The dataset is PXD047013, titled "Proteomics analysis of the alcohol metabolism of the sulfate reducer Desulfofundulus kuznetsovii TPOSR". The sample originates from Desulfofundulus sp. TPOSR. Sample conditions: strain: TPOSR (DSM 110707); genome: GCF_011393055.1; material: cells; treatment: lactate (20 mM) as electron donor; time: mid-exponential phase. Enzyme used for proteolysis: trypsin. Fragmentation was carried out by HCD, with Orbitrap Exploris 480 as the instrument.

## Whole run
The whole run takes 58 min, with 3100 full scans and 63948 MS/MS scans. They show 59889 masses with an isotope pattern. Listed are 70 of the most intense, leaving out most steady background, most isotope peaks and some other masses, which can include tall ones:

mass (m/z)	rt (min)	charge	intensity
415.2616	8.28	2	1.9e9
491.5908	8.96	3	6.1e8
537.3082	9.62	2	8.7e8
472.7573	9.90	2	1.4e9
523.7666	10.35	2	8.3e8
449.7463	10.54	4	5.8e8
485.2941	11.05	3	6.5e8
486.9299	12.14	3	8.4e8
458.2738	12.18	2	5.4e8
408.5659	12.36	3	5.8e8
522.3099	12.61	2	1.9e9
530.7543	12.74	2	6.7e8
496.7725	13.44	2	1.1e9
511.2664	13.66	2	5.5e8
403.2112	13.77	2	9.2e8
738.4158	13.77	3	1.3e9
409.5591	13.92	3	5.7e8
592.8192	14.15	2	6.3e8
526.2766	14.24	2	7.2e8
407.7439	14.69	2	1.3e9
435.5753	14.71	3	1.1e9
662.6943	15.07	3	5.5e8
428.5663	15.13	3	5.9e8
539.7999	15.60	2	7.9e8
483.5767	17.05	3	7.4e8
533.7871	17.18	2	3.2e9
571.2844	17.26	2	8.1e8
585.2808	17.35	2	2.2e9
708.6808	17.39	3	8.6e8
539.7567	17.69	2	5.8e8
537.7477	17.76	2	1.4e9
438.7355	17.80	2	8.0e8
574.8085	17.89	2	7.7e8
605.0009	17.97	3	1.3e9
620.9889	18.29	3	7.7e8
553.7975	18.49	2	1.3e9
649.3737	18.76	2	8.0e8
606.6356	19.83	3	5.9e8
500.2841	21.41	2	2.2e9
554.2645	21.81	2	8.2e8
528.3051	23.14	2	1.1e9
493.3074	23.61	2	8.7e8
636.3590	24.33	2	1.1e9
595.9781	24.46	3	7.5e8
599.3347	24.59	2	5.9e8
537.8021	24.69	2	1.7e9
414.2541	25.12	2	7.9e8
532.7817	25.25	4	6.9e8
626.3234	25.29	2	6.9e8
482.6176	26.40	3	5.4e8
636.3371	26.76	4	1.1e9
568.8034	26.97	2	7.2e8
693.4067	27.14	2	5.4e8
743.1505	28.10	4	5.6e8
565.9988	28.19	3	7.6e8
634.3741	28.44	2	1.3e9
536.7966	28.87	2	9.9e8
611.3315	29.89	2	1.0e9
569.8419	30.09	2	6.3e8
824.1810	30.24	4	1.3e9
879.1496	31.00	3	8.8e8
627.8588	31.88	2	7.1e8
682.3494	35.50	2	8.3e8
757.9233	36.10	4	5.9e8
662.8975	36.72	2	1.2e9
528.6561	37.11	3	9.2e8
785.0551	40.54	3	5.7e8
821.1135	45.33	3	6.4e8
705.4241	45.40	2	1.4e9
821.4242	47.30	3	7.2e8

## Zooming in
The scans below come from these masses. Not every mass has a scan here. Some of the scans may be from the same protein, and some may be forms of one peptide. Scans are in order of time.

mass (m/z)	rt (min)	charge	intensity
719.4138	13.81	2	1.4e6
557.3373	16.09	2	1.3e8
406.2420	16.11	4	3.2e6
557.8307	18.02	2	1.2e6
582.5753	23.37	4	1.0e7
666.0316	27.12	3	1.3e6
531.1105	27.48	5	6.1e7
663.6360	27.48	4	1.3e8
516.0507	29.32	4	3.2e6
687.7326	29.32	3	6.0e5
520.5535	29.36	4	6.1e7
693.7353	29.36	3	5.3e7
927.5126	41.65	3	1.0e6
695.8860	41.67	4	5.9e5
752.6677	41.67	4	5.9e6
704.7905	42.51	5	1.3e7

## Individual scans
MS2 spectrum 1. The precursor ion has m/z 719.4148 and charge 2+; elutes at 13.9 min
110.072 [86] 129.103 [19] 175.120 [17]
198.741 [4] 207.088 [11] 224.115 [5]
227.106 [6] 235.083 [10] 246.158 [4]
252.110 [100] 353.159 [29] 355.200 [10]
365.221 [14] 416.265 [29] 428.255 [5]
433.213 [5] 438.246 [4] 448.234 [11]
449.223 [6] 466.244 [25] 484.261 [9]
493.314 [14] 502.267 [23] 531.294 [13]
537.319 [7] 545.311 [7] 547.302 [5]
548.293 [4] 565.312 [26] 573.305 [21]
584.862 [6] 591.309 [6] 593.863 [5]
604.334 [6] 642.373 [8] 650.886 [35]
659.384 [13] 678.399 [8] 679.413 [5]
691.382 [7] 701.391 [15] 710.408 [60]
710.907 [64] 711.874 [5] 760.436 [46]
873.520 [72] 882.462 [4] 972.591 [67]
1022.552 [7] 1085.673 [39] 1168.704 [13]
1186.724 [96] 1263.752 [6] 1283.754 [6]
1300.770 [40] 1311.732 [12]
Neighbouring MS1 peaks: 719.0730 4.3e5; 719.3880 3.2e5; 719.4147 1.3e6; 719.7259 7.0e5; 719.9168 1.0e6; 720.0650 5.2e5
Explained peaks:
m/z 175.12: y1
m/z 246.16: y2
m/z 416.27: y4
m/z 531.29: y5
m/z 659.38: y6
m/z 760.44: y7
m/z 873.52: y8
m/z 972.59: y9
m/z 1085.67: y10
m/z 1186.72: y11
m/z 593.86: y11++
m/z 1300.77: y12
m/z 650.89: y12++
m/z 252.11: b2
m/z 353.16: b3
m/z 466.24: b4
m/z 565.31: b5
m/z 678.40: b6
m/z 547.30: b10++
m/z 428.26: y8-H2O++
m/z 1168.70: y11-H2O
m/z 584.86: y11-H2O++
m/z 642.37: y12-NH3++
m/z 235.08: b2-NH3
m/z 448.23: b4-H2O
m/z 224.12: a2
m/z 438.25: a4
m/z 537.32: a5
m/z 710.41: precursor-H2O++
m/z 710.91: precursor-NH3++
m/z 110.07: immonium H
Shortlist: {"HNTLVITKDAVAR": "99%"}

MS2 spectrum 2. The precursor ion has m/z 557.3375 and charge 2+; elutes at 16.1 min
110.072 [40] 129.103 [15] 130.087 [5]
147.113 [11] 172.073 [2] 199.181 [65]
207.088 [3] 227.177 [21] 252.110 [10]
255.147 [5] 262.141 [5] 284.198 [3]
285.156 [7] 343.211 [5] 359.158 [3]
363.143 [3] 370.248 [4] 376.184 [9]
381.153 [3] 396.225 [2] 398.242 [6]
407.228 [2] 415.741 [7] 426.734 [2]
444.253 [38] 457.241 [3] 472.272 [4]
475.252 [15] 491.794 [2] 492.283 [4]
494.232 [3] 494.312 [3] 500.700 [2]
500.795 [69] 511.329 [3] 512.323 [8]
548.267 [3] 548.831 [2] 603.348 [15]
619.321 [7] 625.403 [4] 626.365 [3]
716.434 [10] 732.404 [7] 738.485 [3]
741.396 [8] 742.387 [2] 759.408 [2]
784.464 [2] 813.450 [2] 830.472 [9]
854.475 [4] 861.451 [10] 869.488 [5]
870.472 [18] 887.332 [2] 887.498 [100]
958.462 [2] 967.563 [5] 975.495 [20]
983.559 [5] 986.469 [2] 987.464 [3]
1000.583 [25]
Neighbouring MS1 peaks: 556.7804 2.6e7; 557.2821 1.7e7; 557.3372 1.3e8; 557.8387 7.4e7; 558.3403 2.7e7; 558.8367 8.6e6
Explained peaks:
m/z 147.11: y1
m/z 262.14: y2
m/z 376.18: y3
m/z 475.25: y4
m/z 603.35: y5
m/z 716.43: y6
m/z 830.47: y7
m/z 415.74: y7++
m/z 887.50: y8
m/z 444.25: y8++
m/z 1000.58: y9
m/z 500.80: y9++
m/z 227.18: b2
m/z 284.20: b3
m/z 398.24: b4
m/z 511.33: b5
m/z 738.49: b7
m/z 967.56: b9
m/z 129.10: y1-H2O
m/z 130.09: y1-NH3
m/z 359.16: y3-NH3
m/z 457.24: y4-H2O
m/z 813.45: y7-NH3
m/z 407.23: y7-NH3++
m/z 869.49: y8-H2O
m/z 870.47: y8-NH3
m/z 983.56: y9-NH3
m/z 491.79: y9-H2O++
m/z 492.28: y9-NH3++
m/z 199.18: a2
m/z 370.25: a4
m/z 172.07: int GN
m/z 285.16: int LGN
Shortlist: {"ILGNLKVNDK": "99%"}
Another precursor seems to contribute: HNEIFEAPR, 2+, precursor 556.78. Ions: b2 252.11, y3 343.21, b3 381.15, y5 619.32, y6 732.40, y7 861.45, y8 975.50

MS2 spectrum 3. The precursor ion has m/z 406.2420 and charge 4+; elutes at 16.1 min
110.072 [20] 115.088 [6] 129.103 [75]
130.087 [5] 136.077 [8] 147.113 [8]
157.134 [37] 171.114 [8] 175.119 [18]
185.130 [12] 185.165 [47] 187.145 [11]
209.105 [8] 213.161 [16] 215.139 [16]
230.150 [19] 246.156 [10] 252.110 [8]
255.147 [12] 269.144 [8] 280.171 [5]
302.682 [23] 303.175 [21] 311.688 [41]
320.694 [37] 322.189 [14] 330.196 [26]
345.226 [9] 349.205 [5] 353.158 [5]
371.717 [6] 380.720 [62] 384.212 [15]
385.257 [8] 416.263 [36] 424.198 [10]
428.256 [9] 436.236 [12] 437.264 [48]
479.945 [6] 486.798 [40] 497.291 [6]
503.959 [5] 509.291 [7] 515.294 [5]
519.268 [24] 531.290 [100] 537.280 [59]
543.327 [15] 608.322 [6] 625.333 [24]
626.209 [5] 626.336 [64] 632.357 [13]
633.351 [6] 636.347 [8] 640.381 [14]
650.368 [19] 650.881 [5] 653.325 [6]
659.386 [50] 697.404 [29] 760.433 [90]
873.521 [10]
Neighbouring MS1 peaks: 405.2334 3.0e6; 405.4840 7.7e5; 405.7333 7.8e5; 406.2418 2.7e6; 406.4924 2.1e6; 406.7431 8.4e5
Relative to scan 1, the neutral mass is about 184.12 Da heavier. Shared peaks include that scan's y1, y2, y4, y5, y6, y7, y8 and y12++. Moved by the same mass: scan 1's b2 to 436.24 (b4 here), b3 to 537.28 (b5 here), b4 to 650.37 (b6 here).
Explained peaks:
m/z 175.12: y1
m/z 246.16: y2
m/z 345.23: y3
m/z 416.26: y4
m/z 531.29: y5
m/z 659.39: y6
m/z 330.20: y6++
m/z 760.43: y7
m/z 380.72: y7++
m/z 873.52: y8
m/z 437.26: y8++
m/z 486.80: y9++
m/z 650.88: y12++
m/z 479.95: y13+++
m/z 185.13: b2
m/z 322.19: b3
m/z 436.24: b4
m/z 537.28: b5
m/z 269.14: b5++
m/z 650.37: b6
m/z 371.72: y7-H2O++
m/z 428.26: y8-H2O++
m/z 519.27: b5-H2O
m/z 632.36: b6-H2O
m/z 157.13: a2
m/z 171.11: int AV
m/z 185.17: int LV-CO
m/z 187.15: int TL-CO
m/z 209.11: int AH
m/z 213.16: int LV
m/z 215.14: int TL
m/z 230.15: int TK
m/z 252.11: int HN
m/z 353.16: int HNT
m/z 424.20: int AHNT
m/z 110.07: immonium H
Shortlist: {"LAHNTLVITKDAVAR": "99%"}

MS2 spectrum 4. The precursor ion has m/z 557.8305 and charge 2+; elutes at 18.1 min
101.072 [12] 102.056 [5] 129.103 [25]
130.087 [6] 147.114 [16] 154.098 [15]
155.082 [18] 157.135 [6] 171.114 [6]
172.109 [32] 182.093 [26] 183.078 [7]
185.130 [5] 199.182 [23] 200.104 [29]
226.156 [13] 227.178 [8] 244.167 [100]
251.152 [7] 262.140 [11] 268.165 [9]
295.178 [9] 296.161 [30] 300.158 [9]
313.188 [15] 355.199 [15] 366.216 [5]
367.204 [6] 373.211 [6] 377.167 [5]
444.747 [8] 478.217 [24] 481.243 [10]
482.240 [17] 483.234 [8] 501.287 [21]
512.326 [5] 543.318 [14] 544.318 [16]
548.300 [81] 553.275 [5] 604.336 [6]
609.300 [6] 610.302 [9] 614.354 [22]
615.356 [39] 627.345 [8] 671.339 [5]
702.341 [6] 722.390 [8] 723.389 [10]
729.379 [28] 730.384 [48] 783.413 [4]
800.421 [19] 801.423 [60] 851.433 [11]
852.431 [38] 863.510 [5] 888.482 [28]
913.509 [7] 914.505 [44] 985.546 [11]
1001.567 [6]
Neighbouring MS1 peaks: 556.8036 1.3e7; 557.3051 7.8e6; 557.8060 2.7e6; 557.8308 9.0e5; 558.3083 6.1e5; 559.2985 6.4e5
Explained peaks:
m/z 147.11: y1
m/z 262.14: y2
m/z 377.17: y3
m/z 604.34: y5
m/z 888.48: y8
m/z 444.75: y8++
m/z 1001.57: y9
m/z 501.29: y9++
m/z 227.18: b2
m/z 129.10: y1-H2O
m/z 130.09: y1-NH3
m/z 199.18: a2
Shortlist: {"ILGNLKVDDK": "90%"}

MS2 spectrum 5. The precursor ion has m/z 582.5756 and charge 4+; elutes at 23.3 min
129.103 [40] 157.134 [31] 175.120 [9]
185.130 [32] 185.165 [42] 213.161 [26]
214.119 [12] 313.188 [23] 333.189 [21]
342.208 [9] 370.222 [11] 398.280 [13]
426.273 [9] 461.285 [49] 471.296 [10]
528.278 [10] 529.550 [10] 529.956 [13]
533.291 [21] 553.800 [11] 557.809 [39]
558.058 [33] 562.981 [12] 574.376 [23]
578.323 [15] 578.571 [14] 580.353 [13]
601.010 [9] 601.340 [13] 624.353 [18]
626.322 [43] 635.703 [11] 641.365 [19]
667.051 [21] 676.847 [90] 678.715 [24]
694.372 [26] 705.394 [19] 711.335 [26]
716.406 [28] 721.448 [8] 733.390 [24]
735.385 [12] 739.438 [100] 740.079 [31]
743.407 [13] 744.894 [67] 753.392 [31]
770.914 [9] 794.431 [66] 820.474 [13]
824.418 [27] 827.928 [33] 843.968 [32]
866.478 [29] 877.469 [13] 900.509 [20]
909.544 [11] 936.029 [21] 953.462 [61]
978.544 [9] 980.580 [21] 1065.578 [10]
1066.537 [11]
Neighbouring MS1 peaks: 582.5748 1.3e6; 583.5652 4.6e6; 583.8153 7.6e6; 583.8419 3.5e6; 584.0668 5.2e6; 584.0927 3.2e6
Explained peaks:
m/z 175.12: y1
m/z 333.19: y3
m/z 461.29: y4
m/z 574.38: y5
m/z 601.34: y10++
m/z 694.37: y12++
m/z 744.89: y13++
m/z 794.43: y14++
m/z 529.96: y14+++
m/z 843.97: y15++
m/z 562.98: y15+++
m/z 900.51: y16++
m/z 936.03: y17++
m/z 624.35: y17+++
m/z 667.05: y18+++
m/z 705.39: y19+++
m/z 743.41: y20+++
m/z 557.81: y20++++
m/z 214.12: b2
m/z 528.28: b5
m/z 641.37: b6
m/z 770.91: b14++
m/z 827.93: b15++
m/z 877.47: b16++
m/z 578.32: precursor-NH3++++
m/z 558.06: y20++++ isotope
m/z 578.57: precursor-NH3++++ isotope
Shortlist: {"VNDKALVVTADREENVIKSAR": "99%"}
Another precursor seems to contribute: LAAGLPPEAVVK, 2+, precursor 582.86. Ions: b2 185.13, b4 313.19, b5 426.27, y7 739.44, y9 909.54, y10 980.58

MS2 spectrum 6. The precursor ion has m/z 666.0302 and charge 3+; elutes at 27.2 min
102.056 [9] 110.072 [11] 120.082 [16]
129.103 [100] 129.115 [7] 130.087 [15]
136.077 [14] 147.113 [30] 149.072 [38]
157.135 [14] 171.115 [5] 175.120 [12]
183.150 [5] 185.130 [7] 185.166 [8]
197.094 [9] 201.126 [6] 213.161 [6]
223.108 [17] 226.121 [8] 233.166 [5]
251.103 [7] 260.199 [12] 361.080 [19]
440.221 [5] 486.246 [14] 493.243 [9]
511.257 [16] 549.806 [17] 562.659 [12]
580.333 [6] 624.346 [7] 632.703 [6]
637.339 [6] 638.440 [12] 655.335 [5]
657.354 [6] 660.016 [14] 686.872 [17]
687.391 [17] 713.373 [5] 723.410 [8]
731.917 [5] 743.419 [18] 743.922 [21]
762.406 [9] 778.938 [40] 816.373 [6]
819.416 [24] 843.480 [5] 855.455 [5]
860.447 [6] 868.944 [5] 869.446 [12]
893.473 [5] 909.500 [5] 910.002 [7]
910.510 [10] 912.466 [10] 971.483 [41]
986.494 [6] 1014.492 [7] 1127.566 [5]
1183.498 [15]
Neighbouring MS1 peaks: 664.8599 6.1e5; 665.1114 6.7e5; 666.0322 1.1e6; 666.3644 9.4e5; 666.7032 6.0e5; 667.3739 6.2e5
Explained peaks:
m/z 147.11: y1
m/z 260.20: y2
m/z 637.34: y11++
m/z 686.87: y12++
m/z 743.42: y13++
m/z 778.94: y14++
m/z 197.09: b2
m/z 440.22: b4
m/z 511.26: b5
m/z 624.35: b6
m/z 723.41: b7
m/z 762.41: b14++
m/z 819.42: b15++
m/z 868.94: b16++
m/z 129.10: y1-H2O
m/z 130.09: y1-NH3
m/z 713.37: y6-H2O
m/z 493.24: b5-H2O
m/z 860.45: b16-NH3++
m/z 660.02: precursor-H2O+++
m/z 102.06: immonium E
m/z 129.12: immonium R
m/z 743.92: y13++ isotope
Shortlist: {"VN[Ammonia-loss]DKALVVTADREENVIK": "40%"}

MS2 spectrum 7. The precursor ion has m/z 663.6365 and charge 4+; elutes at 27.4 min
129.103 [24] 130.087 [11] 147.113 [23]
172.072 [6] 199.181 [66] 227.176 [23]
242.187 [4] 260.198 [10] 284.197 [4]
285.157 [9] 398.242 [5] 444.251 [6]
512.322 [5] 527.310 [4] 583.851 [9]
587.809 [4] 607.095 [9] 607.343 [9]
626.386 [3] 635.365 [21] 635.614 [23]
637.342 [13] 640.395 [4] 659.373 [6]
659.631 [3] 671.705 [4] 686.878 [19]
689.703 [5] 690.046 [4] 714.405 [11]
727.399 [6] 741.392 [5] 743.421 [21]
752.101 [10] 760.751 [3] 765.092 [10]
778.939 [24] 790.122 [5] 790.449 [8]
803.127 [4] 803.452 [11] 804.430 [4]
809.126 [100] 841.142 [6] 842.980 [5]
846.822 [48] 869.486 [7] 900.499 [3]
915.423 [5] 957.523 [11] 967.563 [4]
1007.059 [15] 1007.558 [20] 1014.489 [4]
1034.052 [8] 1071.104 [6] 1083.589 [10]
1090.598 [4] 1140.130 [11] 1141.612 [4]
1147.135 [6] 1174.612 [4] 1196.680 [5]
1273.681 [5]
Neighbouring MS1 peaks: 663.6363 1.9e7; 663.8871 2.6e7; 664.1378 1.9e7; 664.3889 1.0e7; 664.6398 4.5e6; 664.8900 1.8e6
Relative to scan 2, this peptide measures about 1537.86 Da heavier. Shared peaks include scan 2's b2, b3, b4, b9 and y1.
Explained peaks:
m/z 147.11: y1
m/z 260.20: y2
m/z 444.25: y7++
m/z 1174.61: y10
m/z 587.81: y10++
m/z 1273.68: y11
m/z 637.34: y11++
m/z 686.88: y12++
m/z 743.42: y13++
m/z 778.94: y14++
m/z 842.98: y15++
m/z 900.50: y16++
m/z 957.52: y17++
m/z 1007.06: y18++
m/z 671.71: y18+++
m/z 1071.10: y19++
m/z 714.41: y19+++
m/z 752.10: y20+++
m/z 790.12: y21+++
m/z 809.13: y22+++
m/z 607.10: y22++++
m/z 846.82: y23+++
m/z 635.37: y23++++
m/z 227.18: b2
m/z 284.20: b3
m/z 398.24: b4
m/z 967.56: b9
m/z 583.85: b11++
m/z 640.40: b12++
m/z 1147.14: b21++
m/z 765.09: b21+++
m/z 129.10: y1-H2O
m/z 130.09: y1-NH3
m/z 242.19: y2-H2O
m/z 869.49: y7-H2O
m/z 199.18: a2
m/z 659.37: precursor-NH3++++
m/z 172.07: int GN
m/z 285.16: int LGN
m/z 607.34: y22++++ isotope
m/z 635.61: y23++++ isotope
m/z 1007.56: y18++ isotope
Shortlist: {"ILGNLKVNDKALVVTADREENVIK": "99%"}

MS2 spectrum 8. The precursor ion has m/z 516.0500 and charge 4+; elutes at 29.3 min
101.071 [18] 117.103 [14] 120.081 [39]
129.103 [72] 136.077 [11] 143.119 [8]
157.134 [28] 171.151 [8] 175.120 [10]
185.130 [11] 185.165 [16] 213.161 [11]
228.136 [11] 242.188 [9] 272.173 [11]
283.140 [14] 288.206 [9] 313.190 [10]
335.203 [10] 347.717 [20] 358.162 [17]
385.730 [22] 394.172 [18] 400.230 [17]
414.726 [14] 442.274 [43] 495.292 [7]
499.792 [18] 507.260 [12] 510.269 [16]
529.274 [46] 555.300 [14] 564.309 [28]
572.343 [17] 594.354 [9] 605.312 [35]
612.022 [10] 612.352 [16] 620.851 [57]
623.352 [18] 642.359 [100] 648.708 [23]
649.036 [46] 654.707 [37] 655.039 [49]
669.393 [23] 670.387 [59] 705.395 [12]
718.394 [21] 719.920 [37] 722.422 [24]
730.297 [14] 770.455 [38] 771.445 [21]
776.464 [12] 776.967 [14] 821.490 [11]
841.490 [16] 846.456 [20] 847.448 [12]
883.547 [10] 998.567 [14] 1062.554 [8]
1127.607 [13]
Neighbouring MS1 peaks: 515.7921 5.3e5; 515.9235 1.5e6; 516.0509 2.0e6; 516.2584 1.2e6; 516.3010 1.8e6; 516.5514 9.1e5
Explained peaks:
m/z 175.12: y1
m/z 272.17: y2
m/z 400.23: y3
m/z 529.27: y4
m/z 642.36: y5
m/z 770.46: y6
m/z 385.73: y6++
m/z 883.55: y7
m/z 442.27: y7++
m/z 998.57: y8
m/z 499.79: y8++
m/z 1127.61: y9
m/z 564.31: y9++
m/z 620.85: y10++
m/z 670.39: y11++
m/z 719.92: y12++
m/z 776.46: y13++
m/z 612.02: y16+++
m/z 654.71: y17+++
m/z 228.14: b2
m/z 510.27: b5
m/z 623.35: b6
m/z 722.42: b7
m/z 821.49: b8
m/z 555.30: y9-H2O++
m/z 705.40: b7-NH3
m/z 185.17: int IV-CO
m/z 213.16: int IV
m/z 242.19: int KI
m/z 283.14: int D[Dehydrated]GK
m/z 358.16: int LED
m/z 101.07: immonium Q
m/z 612.35: y16+++ isotope
m/z 655.04: y17+++ isotope
m/z 776.97: y13++ isotope
Shortlist: {"VQD[Dehydrated]GKIVVLEDLKLEQPR": "85%"}

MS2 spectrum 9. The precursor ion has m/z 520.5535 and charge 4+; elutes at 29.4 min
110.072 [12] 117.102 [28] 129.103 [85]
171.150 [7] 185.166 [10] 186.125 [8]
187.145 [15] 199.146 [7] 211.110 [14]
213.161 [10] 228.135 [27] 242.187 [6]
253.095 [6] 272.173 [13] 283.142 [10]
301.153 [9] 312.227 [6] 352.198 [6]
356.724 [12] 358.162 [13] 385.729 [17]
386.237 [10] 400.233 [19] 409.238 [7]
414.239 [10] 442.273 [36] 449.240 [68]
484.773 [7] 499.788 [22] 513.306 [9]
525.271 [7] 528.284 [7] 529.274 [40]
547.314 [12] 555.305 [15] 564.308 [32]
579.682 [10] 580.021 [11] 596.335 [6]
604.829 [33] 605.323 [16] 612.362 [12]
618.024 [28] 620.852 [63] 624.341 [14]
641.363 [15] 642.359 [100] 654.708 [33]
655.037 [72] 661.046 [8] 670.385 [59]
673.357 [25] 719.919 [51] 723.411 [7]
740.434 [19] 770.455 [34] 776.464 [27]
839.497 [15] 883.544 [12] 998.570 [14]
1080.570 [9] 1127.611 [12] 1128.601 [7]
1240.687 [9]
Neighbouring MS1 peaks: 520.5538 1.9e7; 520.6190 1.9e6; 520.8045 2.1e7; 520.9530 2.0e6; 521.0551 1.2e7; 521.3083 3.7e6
Compared with scan 8, this peptide measures about 18.01 Da heavier. Shared peaks include that scan's y8, y8++, y9, y9++, y10++, y11++, y12++ and y13++. Shifted by that mass, divided by the ion's charge: that scan's b5 to 528.28, b6 to 641.36, b7 to 740.43, b8 to 839.50, y16+++ to 618.02.
Explained peaks:
m/z 272.17: y2
m/z 400.23: y3
m/z 529.27: y4
m/z 642.36: y5
m/z 770.46: y6
m/z 385.73: y6++
m/z 883.54: y7
m/z 442.27: y7++
m/z 998.57: y8
m/z 499.79: y8++
m/z 1127.61: y9
m/z 564.31: y9++
m/z 1240.69: y10
m/z 620.85: y10++
m/z 414.24: y10+++
m/z 670.39: y11++
m/z 719.92: y12++
m/z 776.46: y13++
m/z 579.68: y15+++
m/z 618.02: y16+++
m/z 228.14: b2
m/z 528.28: b5
m/z 641.36: b6
m/z 740.43: b7
m/z 839.50: b8
m/z 555.31: y9-H2O++
m/z 211.11: b2-NH3
m/z 624.34: b6-NH3
m/z 723.41: b7-NH3
m/z 171.15: int VV-CO
m/z 185.17: int IV-CO
m/z 186.13: int GK
m/z 199.15: int VV
m/z 213.16: int IV
m/z 242.19: int KI
m/z 301.15: int DGK
m/z 312.23: int IVV
m/z 358.16: int LED
m/z 580.02: y15+++ isotope
Shortlist: {"VQDGKIVVLEDLKLEQPR": "99%"}

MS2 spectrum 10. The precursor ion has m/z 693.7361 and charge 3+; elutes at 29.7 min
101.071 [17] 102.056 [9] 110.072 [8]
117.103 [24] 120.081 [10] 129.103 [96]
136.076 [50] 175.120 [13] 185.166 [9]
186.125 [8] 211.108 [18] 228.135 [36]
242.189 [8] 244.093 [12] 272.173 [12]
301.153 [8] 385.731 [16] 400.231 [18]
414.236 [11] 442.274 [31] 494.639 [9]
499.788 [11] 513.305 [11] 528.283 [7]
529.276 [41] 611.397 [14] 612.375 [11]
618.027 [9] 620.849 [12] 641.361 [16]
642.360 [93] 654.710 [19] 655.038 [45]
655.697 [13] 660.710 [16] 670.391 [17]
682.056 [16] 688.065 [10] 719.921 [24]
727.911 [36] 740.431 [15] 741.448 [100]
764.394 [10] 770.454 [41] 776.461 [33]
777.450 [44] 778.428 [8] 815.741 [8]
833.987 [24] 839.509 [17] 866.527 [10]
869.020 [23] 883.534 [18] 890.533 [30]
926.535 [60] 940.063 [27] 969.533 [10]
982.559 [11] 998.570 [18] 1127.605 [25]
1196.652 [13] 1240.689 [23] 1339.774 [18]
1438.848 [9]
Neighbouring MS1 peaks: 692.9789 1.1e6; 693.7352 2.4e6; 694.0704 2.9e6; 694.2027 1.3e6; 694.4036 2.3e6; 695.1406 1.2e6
Same neutral mass as scan 9, in a different charge state and at about the same time. Recurring here: scan 9's y8++, y9, y10, y10++, y11++, y12++, y13++ and y16+++.
Explained peaks:
m/z 175.12: y1
m/z 272.17: y2
m/z 400.23: y3
m/z 529.28: y4
m/z 642.36: y5
m/z 770.45: y6
m/z 385.73: y6++
m/z 883.53: y7
m/z 442.27: y7++
m/z 998.57: y8
m/z 499.79: y8++
m/z 1127.61: y9
m/z 1240.69: y10
m/z 620.85: y10++
m/z 1339.77: y11
m/z 670.39: y11++
m/z 1438.85: y12
m/z 719.92: y12++
m/z 776.46: y13++
m/z 869.02: y15++
m/z 926.54: y16++
m/z 618.03: y16+++
m/z 660.71: y17+++
m/z 228.14: b2
m/z 528.28: b5
m/z 641.36: b6
m/z 740.43: b7
m/z 839.51: b8
m/z 1196.65: b11
m/z 211.11: b2-NH3
m/z 688.07: precursor-NH3+++
m/z 186.13: int GK
m/z 242.19: int KI
m/z 244.09: int QD
m/z 301.15: int DGK
m/z 414.24: int DGKI
m/z 101.07: immonium Q
m/z 102.06: immonium E
Shortlist: {"VQDGKIVVLEDLKLEQPR": "99%"}

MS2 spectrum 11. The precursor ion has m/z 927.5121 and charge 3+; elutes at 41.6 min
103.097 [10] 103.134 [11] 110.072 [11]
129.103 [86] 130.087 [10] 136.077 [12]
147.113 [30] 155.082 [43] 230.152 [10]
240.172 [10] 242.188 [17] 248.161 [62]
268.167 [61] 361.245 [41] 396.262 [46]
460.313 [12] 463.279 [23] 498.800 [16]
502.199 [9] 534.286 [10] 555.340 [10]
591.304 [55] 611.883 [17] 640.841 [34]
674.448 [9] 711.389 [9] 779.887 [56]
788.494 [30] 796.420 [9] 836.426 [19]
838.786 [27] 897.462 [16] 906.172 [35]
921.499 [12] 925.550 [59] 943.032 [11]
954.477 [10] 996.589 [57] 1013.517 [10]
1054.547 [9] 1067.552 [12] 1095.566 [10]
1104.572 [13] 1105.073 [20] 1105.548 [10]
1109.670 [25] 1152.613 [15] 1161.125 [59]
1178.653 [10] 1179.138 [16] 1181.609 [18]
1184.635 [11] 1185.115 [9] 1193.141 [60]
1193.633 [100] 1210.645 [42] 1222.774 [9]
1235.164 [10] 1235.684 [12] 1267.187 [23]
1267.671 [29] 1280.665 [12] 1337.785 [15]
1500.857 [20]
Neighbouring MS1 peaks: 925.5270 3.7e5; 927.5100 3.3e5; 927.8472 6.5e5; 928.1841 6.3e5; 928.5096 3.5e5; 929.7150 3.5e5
Explained peaks:
m/z 147.11: y1
m/z 248.16: y2
m/z 361.25: y3
m/z 460.31: y4
m/z 674.45: y6
m/z 788.49: y7
m/z 925.55: y8
m/z 463.28: y8++
m/z 996.59: y9
m/z 498.80: y9++
m/z 1109.67: y10
m/z 555.34: y10++
m/z 1222.77: y11
m/z 611.88: y11++
m/z 1337.79: y12
m/z 1500.86: y13
m/z 1193.14: y22++
m/z 155.08: b2
m/z 268.17: b3
m/z 396.26: b4
m/z 711.39: b7
m/z 897.46: b9
m/z 954.48: b10
m/z 1067.55: b11
m/z 534.29: b11++
m/z 1181.61: b12
m/z 591.30: b12++
m/z 1280.67: b13
m/z 640.84: b13++
m/z 779.89: b15++
m/z 836.43: b16++
m/z 1104.57: b21++
m/z 1161.13: b22++
m/z 1210.65: b23++
m/z 1267.19: b24++
m/z 129.10: y1-H2O
m/z 130.09: y1-NH3
m/z 230.15: y2-H2O
m/z 1184.64: y22-NH3++
m/z 1095.57: b21-H2O++
m/z 1152.61: b22-NH3++
m/z 240.17: a3
m/z 921.50: precursor-H2O+++
m/z 242.19: int IK
m/z 502.20: int PMSAD
m/z 110.07: immonium H
m/z 136.08: immonium Y
m/z 1105.07: b21++ isotope
m/z 1193.63: y22++ isotope
Shortlist: {"PGIKPMSADGLNVYDLLAHNTLVITK": "99%"}

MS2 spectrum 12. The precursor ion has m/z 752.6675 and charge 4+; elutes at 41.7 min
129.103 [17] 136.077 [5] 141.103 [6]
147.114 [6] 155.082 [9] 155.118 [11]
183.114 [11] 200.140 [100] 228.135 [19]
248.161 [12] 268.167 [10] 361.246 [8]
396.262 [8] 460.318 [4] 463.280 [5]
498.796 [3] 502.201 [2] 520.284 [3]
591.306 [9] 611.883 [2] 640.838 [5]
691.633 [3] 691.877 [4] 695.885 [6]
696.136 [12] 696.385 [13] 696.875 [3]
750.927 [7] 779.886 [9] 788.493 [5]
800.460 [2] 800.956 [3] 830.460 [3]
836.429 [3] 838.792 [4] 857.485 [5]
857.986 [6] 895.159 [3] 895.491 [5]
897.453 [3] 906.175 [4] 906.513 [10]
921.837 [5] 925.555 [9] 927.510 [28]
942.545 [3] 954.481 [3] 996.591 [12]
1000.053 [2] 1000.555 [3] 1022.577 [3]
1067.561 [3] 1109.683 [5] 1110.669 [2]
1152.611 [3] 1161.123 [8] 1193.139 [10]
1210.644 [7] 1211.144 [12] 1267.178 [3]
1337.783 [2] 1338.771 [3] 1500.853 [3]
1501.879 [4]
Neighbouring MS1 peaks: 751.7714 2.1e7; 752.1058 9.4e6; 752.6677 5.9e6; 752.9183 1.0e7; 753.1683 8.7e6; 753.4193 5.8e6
Relative to scan 11, this peptide measures about 227.13 Da heavier. The two peak together, so the shorter may have broken off the longer in the ion source. Shared peaks include that scan's y8++, y9, y9++, y10, y11++, y12, y13 and y22++.
Explained peaks:
m/z 147.11: y1
m/z 248.16: y2
m/z 361.25: y3
m/z 460.32: y4
m/z 788.49: y7
m/z 925.56: y8
m/z 463.28: y8++
m/z 996.59: y9
m/z 498.80: y9++
m/z 1109.68: y10
m/z 611.88: y11++
m/z 1337.78: y12
m/z 1500.85: y13
m/z 750.93: y13++
m/z 800.46: y14++
m/z 857.49: y15++
m/z 942.55: y17++
m/z 1000.05: y18++
m/z 1193.14: y22++
m/z 895.16: y25+++
m/z 927.51: y26+++
m/z 695.89: y26++++
m/z 228.14: b2
m/z 591.31: b12++
m/z 129.10: y1-H2O
m/z 200.14: a2
m/z 155.08: int PG
m/z 268.17: int IPG
m/z 396.26: int PGIK
m/z 502.20: int PMSAD
m/z 136.08: immonium Y
m/z 696.14: y26++++ isotope
m/z 696.39: y26++++ 2nd isotope
m/z 800.96: y14++ isotope
m/z 857.99: y15++ isotope
m/z 895.49: y25+++ isotope
m/z 1000.56: y18++ isotope
Shortlist: {"NIPGIKPMSADGLNVYDLLAHNTLVITK": "99%"}

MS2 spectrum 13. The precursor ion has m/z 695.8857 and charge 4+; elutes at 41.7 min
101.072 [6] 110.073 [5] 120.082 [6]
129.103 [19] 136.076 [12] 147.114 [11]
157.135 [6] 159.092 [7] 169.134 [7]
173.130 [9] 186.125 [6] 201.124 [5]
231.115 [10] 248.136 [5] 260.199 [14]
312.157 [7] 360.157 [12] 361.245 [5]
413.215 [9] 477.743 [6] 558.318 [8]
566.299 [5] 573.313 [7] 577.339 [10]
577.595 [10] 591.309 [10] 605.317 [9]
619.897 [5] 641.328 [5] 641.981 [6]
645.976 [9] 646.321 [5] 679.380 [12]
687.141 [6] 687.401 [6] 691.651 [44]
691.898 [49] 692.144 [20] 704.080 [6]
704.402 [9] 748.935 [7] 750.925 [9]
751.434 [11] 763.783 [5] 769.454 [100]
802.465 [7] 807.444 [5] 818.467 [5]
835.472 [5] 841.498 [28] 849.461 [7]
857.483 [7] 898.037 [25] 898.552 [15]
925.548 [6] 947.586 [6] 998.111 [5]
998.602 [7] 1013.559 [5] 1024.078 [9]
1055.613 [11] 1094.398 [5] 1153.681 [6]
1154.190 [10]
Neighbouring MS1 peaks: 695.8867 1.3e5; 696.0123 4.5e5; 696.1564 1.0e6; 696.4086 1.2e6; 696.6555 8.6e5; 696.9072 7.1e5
Same neutral mass as scan 11, in a different charge state and at about the same time. Recurring here: scan 11's b12++, y1, y3 and y8.
Explained peaks:
m/z 147.11: y1
m/z 361.25: y3
m/z 925.55: y8
m/z 750.93: y13++
m/z 857.48: y15++
m/z 477.74: b10++
m/z 591.31: b12++
m/z 129.10: y1-H2O
m/z 110.07: immonium H
m/z 136.08: immonium Y
m/z 751.43: y13++ isotope
Shortlist: {"PGIKPMSADGLNVYDLLAHNTLVITK": "75%"}

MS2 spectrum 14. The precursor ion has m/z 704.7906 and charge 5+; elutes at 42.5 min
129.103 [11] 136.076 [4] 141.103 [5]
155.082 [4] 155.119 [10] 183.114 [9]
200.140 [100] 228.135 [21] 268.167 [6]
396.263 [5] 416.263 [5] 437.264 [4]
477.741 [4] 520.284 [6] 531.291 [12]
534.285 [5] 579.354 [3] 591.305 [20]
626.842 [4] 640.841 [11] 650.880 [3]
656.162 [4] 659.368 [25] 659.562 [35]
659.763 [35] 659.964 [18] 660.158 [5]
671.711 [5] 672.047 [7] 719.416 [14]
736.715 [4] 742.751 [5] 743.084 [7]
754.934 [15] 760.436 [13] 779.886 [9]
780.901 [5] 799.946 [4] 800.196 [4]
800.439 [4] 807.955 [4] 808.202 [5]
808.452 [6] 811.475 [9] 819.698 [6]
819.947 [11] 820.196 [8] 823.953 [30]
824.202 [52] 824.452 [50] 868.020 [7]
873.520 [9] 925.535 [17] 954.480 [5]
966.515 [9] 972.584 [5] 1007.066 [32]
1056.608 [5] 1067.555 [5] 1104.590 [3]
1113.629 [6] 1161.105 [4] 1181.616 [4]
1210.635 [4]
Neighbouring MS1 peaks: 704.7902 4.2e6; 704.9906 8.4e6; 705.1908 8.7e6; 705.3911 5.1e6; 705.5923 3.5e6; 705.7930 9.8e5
Relative to scan 12, this peptide measures about 512.28 Da heavier. Recurring here: scan 12's b2 and b12++. Shifted by that mass, divided by the ion's charge: scan 12's y2 to 760.44 (y7 here), y3 to 873.52 (y8 here), y4 to 972.58 (y9 here), y8++ to 719.42 (y13++ here), y9++ to 754.93 (y14++ here).
Explained peaks:
m/z 416.26: y4
m/z 531.29: y5
m/z 760.44: y7
m/z 873.52: y8
m/z 437.26: y8++
m/z 972.58: y9
m/z 650.88: y12++
m/z 719.42: y13++
m/z 754.93: y14++
m/z 811.48: y15++
m/z 868.02: y16++
m/z 925.54: y17++
m/z 1007.07: y18++
m/z 671.71: y18+++
m/z 1056.61: y19++
m/z 1113.63: y20++
m/z 742.75: y20+++
m/z 966.52: y27+++
m/z 659.37: y31^5
m/z 228.14: b2
m/z 1181.62: b12
m/z 591.31: b12++
m/z 200.14: a2
m/z 155.08: int PG
m/z 268.17: int IPG
m/z 396.26: int PGIK
m/z 136.08: immonium Y
m/z 659.56: y31^5 isotope
m/z 659.76: y31^5 2nd isotope
m/z 659.96: y31^5 3rd isotope
m/z 672.05: y18+++ isotope
m/z 743.08: y20+++ isotope
Shortlist: {"NIPGIKPMSADGLNVYDLLAHNTLVITKDAVAR": "99%"}

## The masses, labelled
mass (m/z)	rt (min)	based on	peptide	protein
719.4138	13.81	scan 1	HNTLVITKDAVAR	rplD
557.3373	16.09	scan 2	ILGNLKVNDK	rplD
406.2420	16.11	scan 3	LAHNTLVITKDAVAR	rplD
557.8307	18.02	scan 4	ILGNLKVDDK	rplD (or a close relative)
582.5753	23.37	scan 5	VNDKALVVTADREENVIKSAR	rplD
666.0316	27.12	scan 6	VN[Ammonia-loss]DKALVVTADREENVIK (only a guess)	rplD, if the peptide is right
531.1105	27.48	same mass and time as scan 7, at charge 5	ILGNLKVNDKALVVTADREENVIK	rplD
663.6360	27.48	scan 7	ILGNLKVNDKALVVTADREENVIK	rplD
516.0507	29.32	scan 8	VQD[Dehydrated]GKIVVLEDLKLEQPR	rplD
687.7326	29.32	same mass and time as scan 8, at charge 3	VQD[Dehydrated]GKIVVLEDLKLEQPR	rplD
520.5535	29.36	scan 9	VQDGKIVVLEDLKLEQPR	rplD
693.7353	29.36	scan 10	VQDGKIVVLEDLKLEQPR	rplD
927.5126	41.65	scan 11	PGIKPMSADGLNVYDLLAHNTLVITK	rplD
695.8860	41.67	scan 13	PGIKPMSADGLNVYDLLAHNTLVITK (uncertain)	rplD, if the peptide is right
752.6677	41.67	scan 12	NIPGIKPMSADGLNVYDLLAHNTLVITK	rplD
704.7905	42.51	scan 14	NIPGIKPMSADGLNVYDLLAHNTLVITKDAVAR	rplD

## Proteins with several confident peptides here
- Scans 1, 2, 3, 4, 5, 7, 8, 9, 10, 11, 12 and 14: 10 peptides of Large ribosomal subunit protein uL4 (rplD, A0A1M6G7V7, Desulfofundulus thermosubterraneus). These scans cover residues 118-135 and 142-201 of its 208 residues. 1 of the peptides could also come from a close relative. Scans 6 and 13 may belong here too.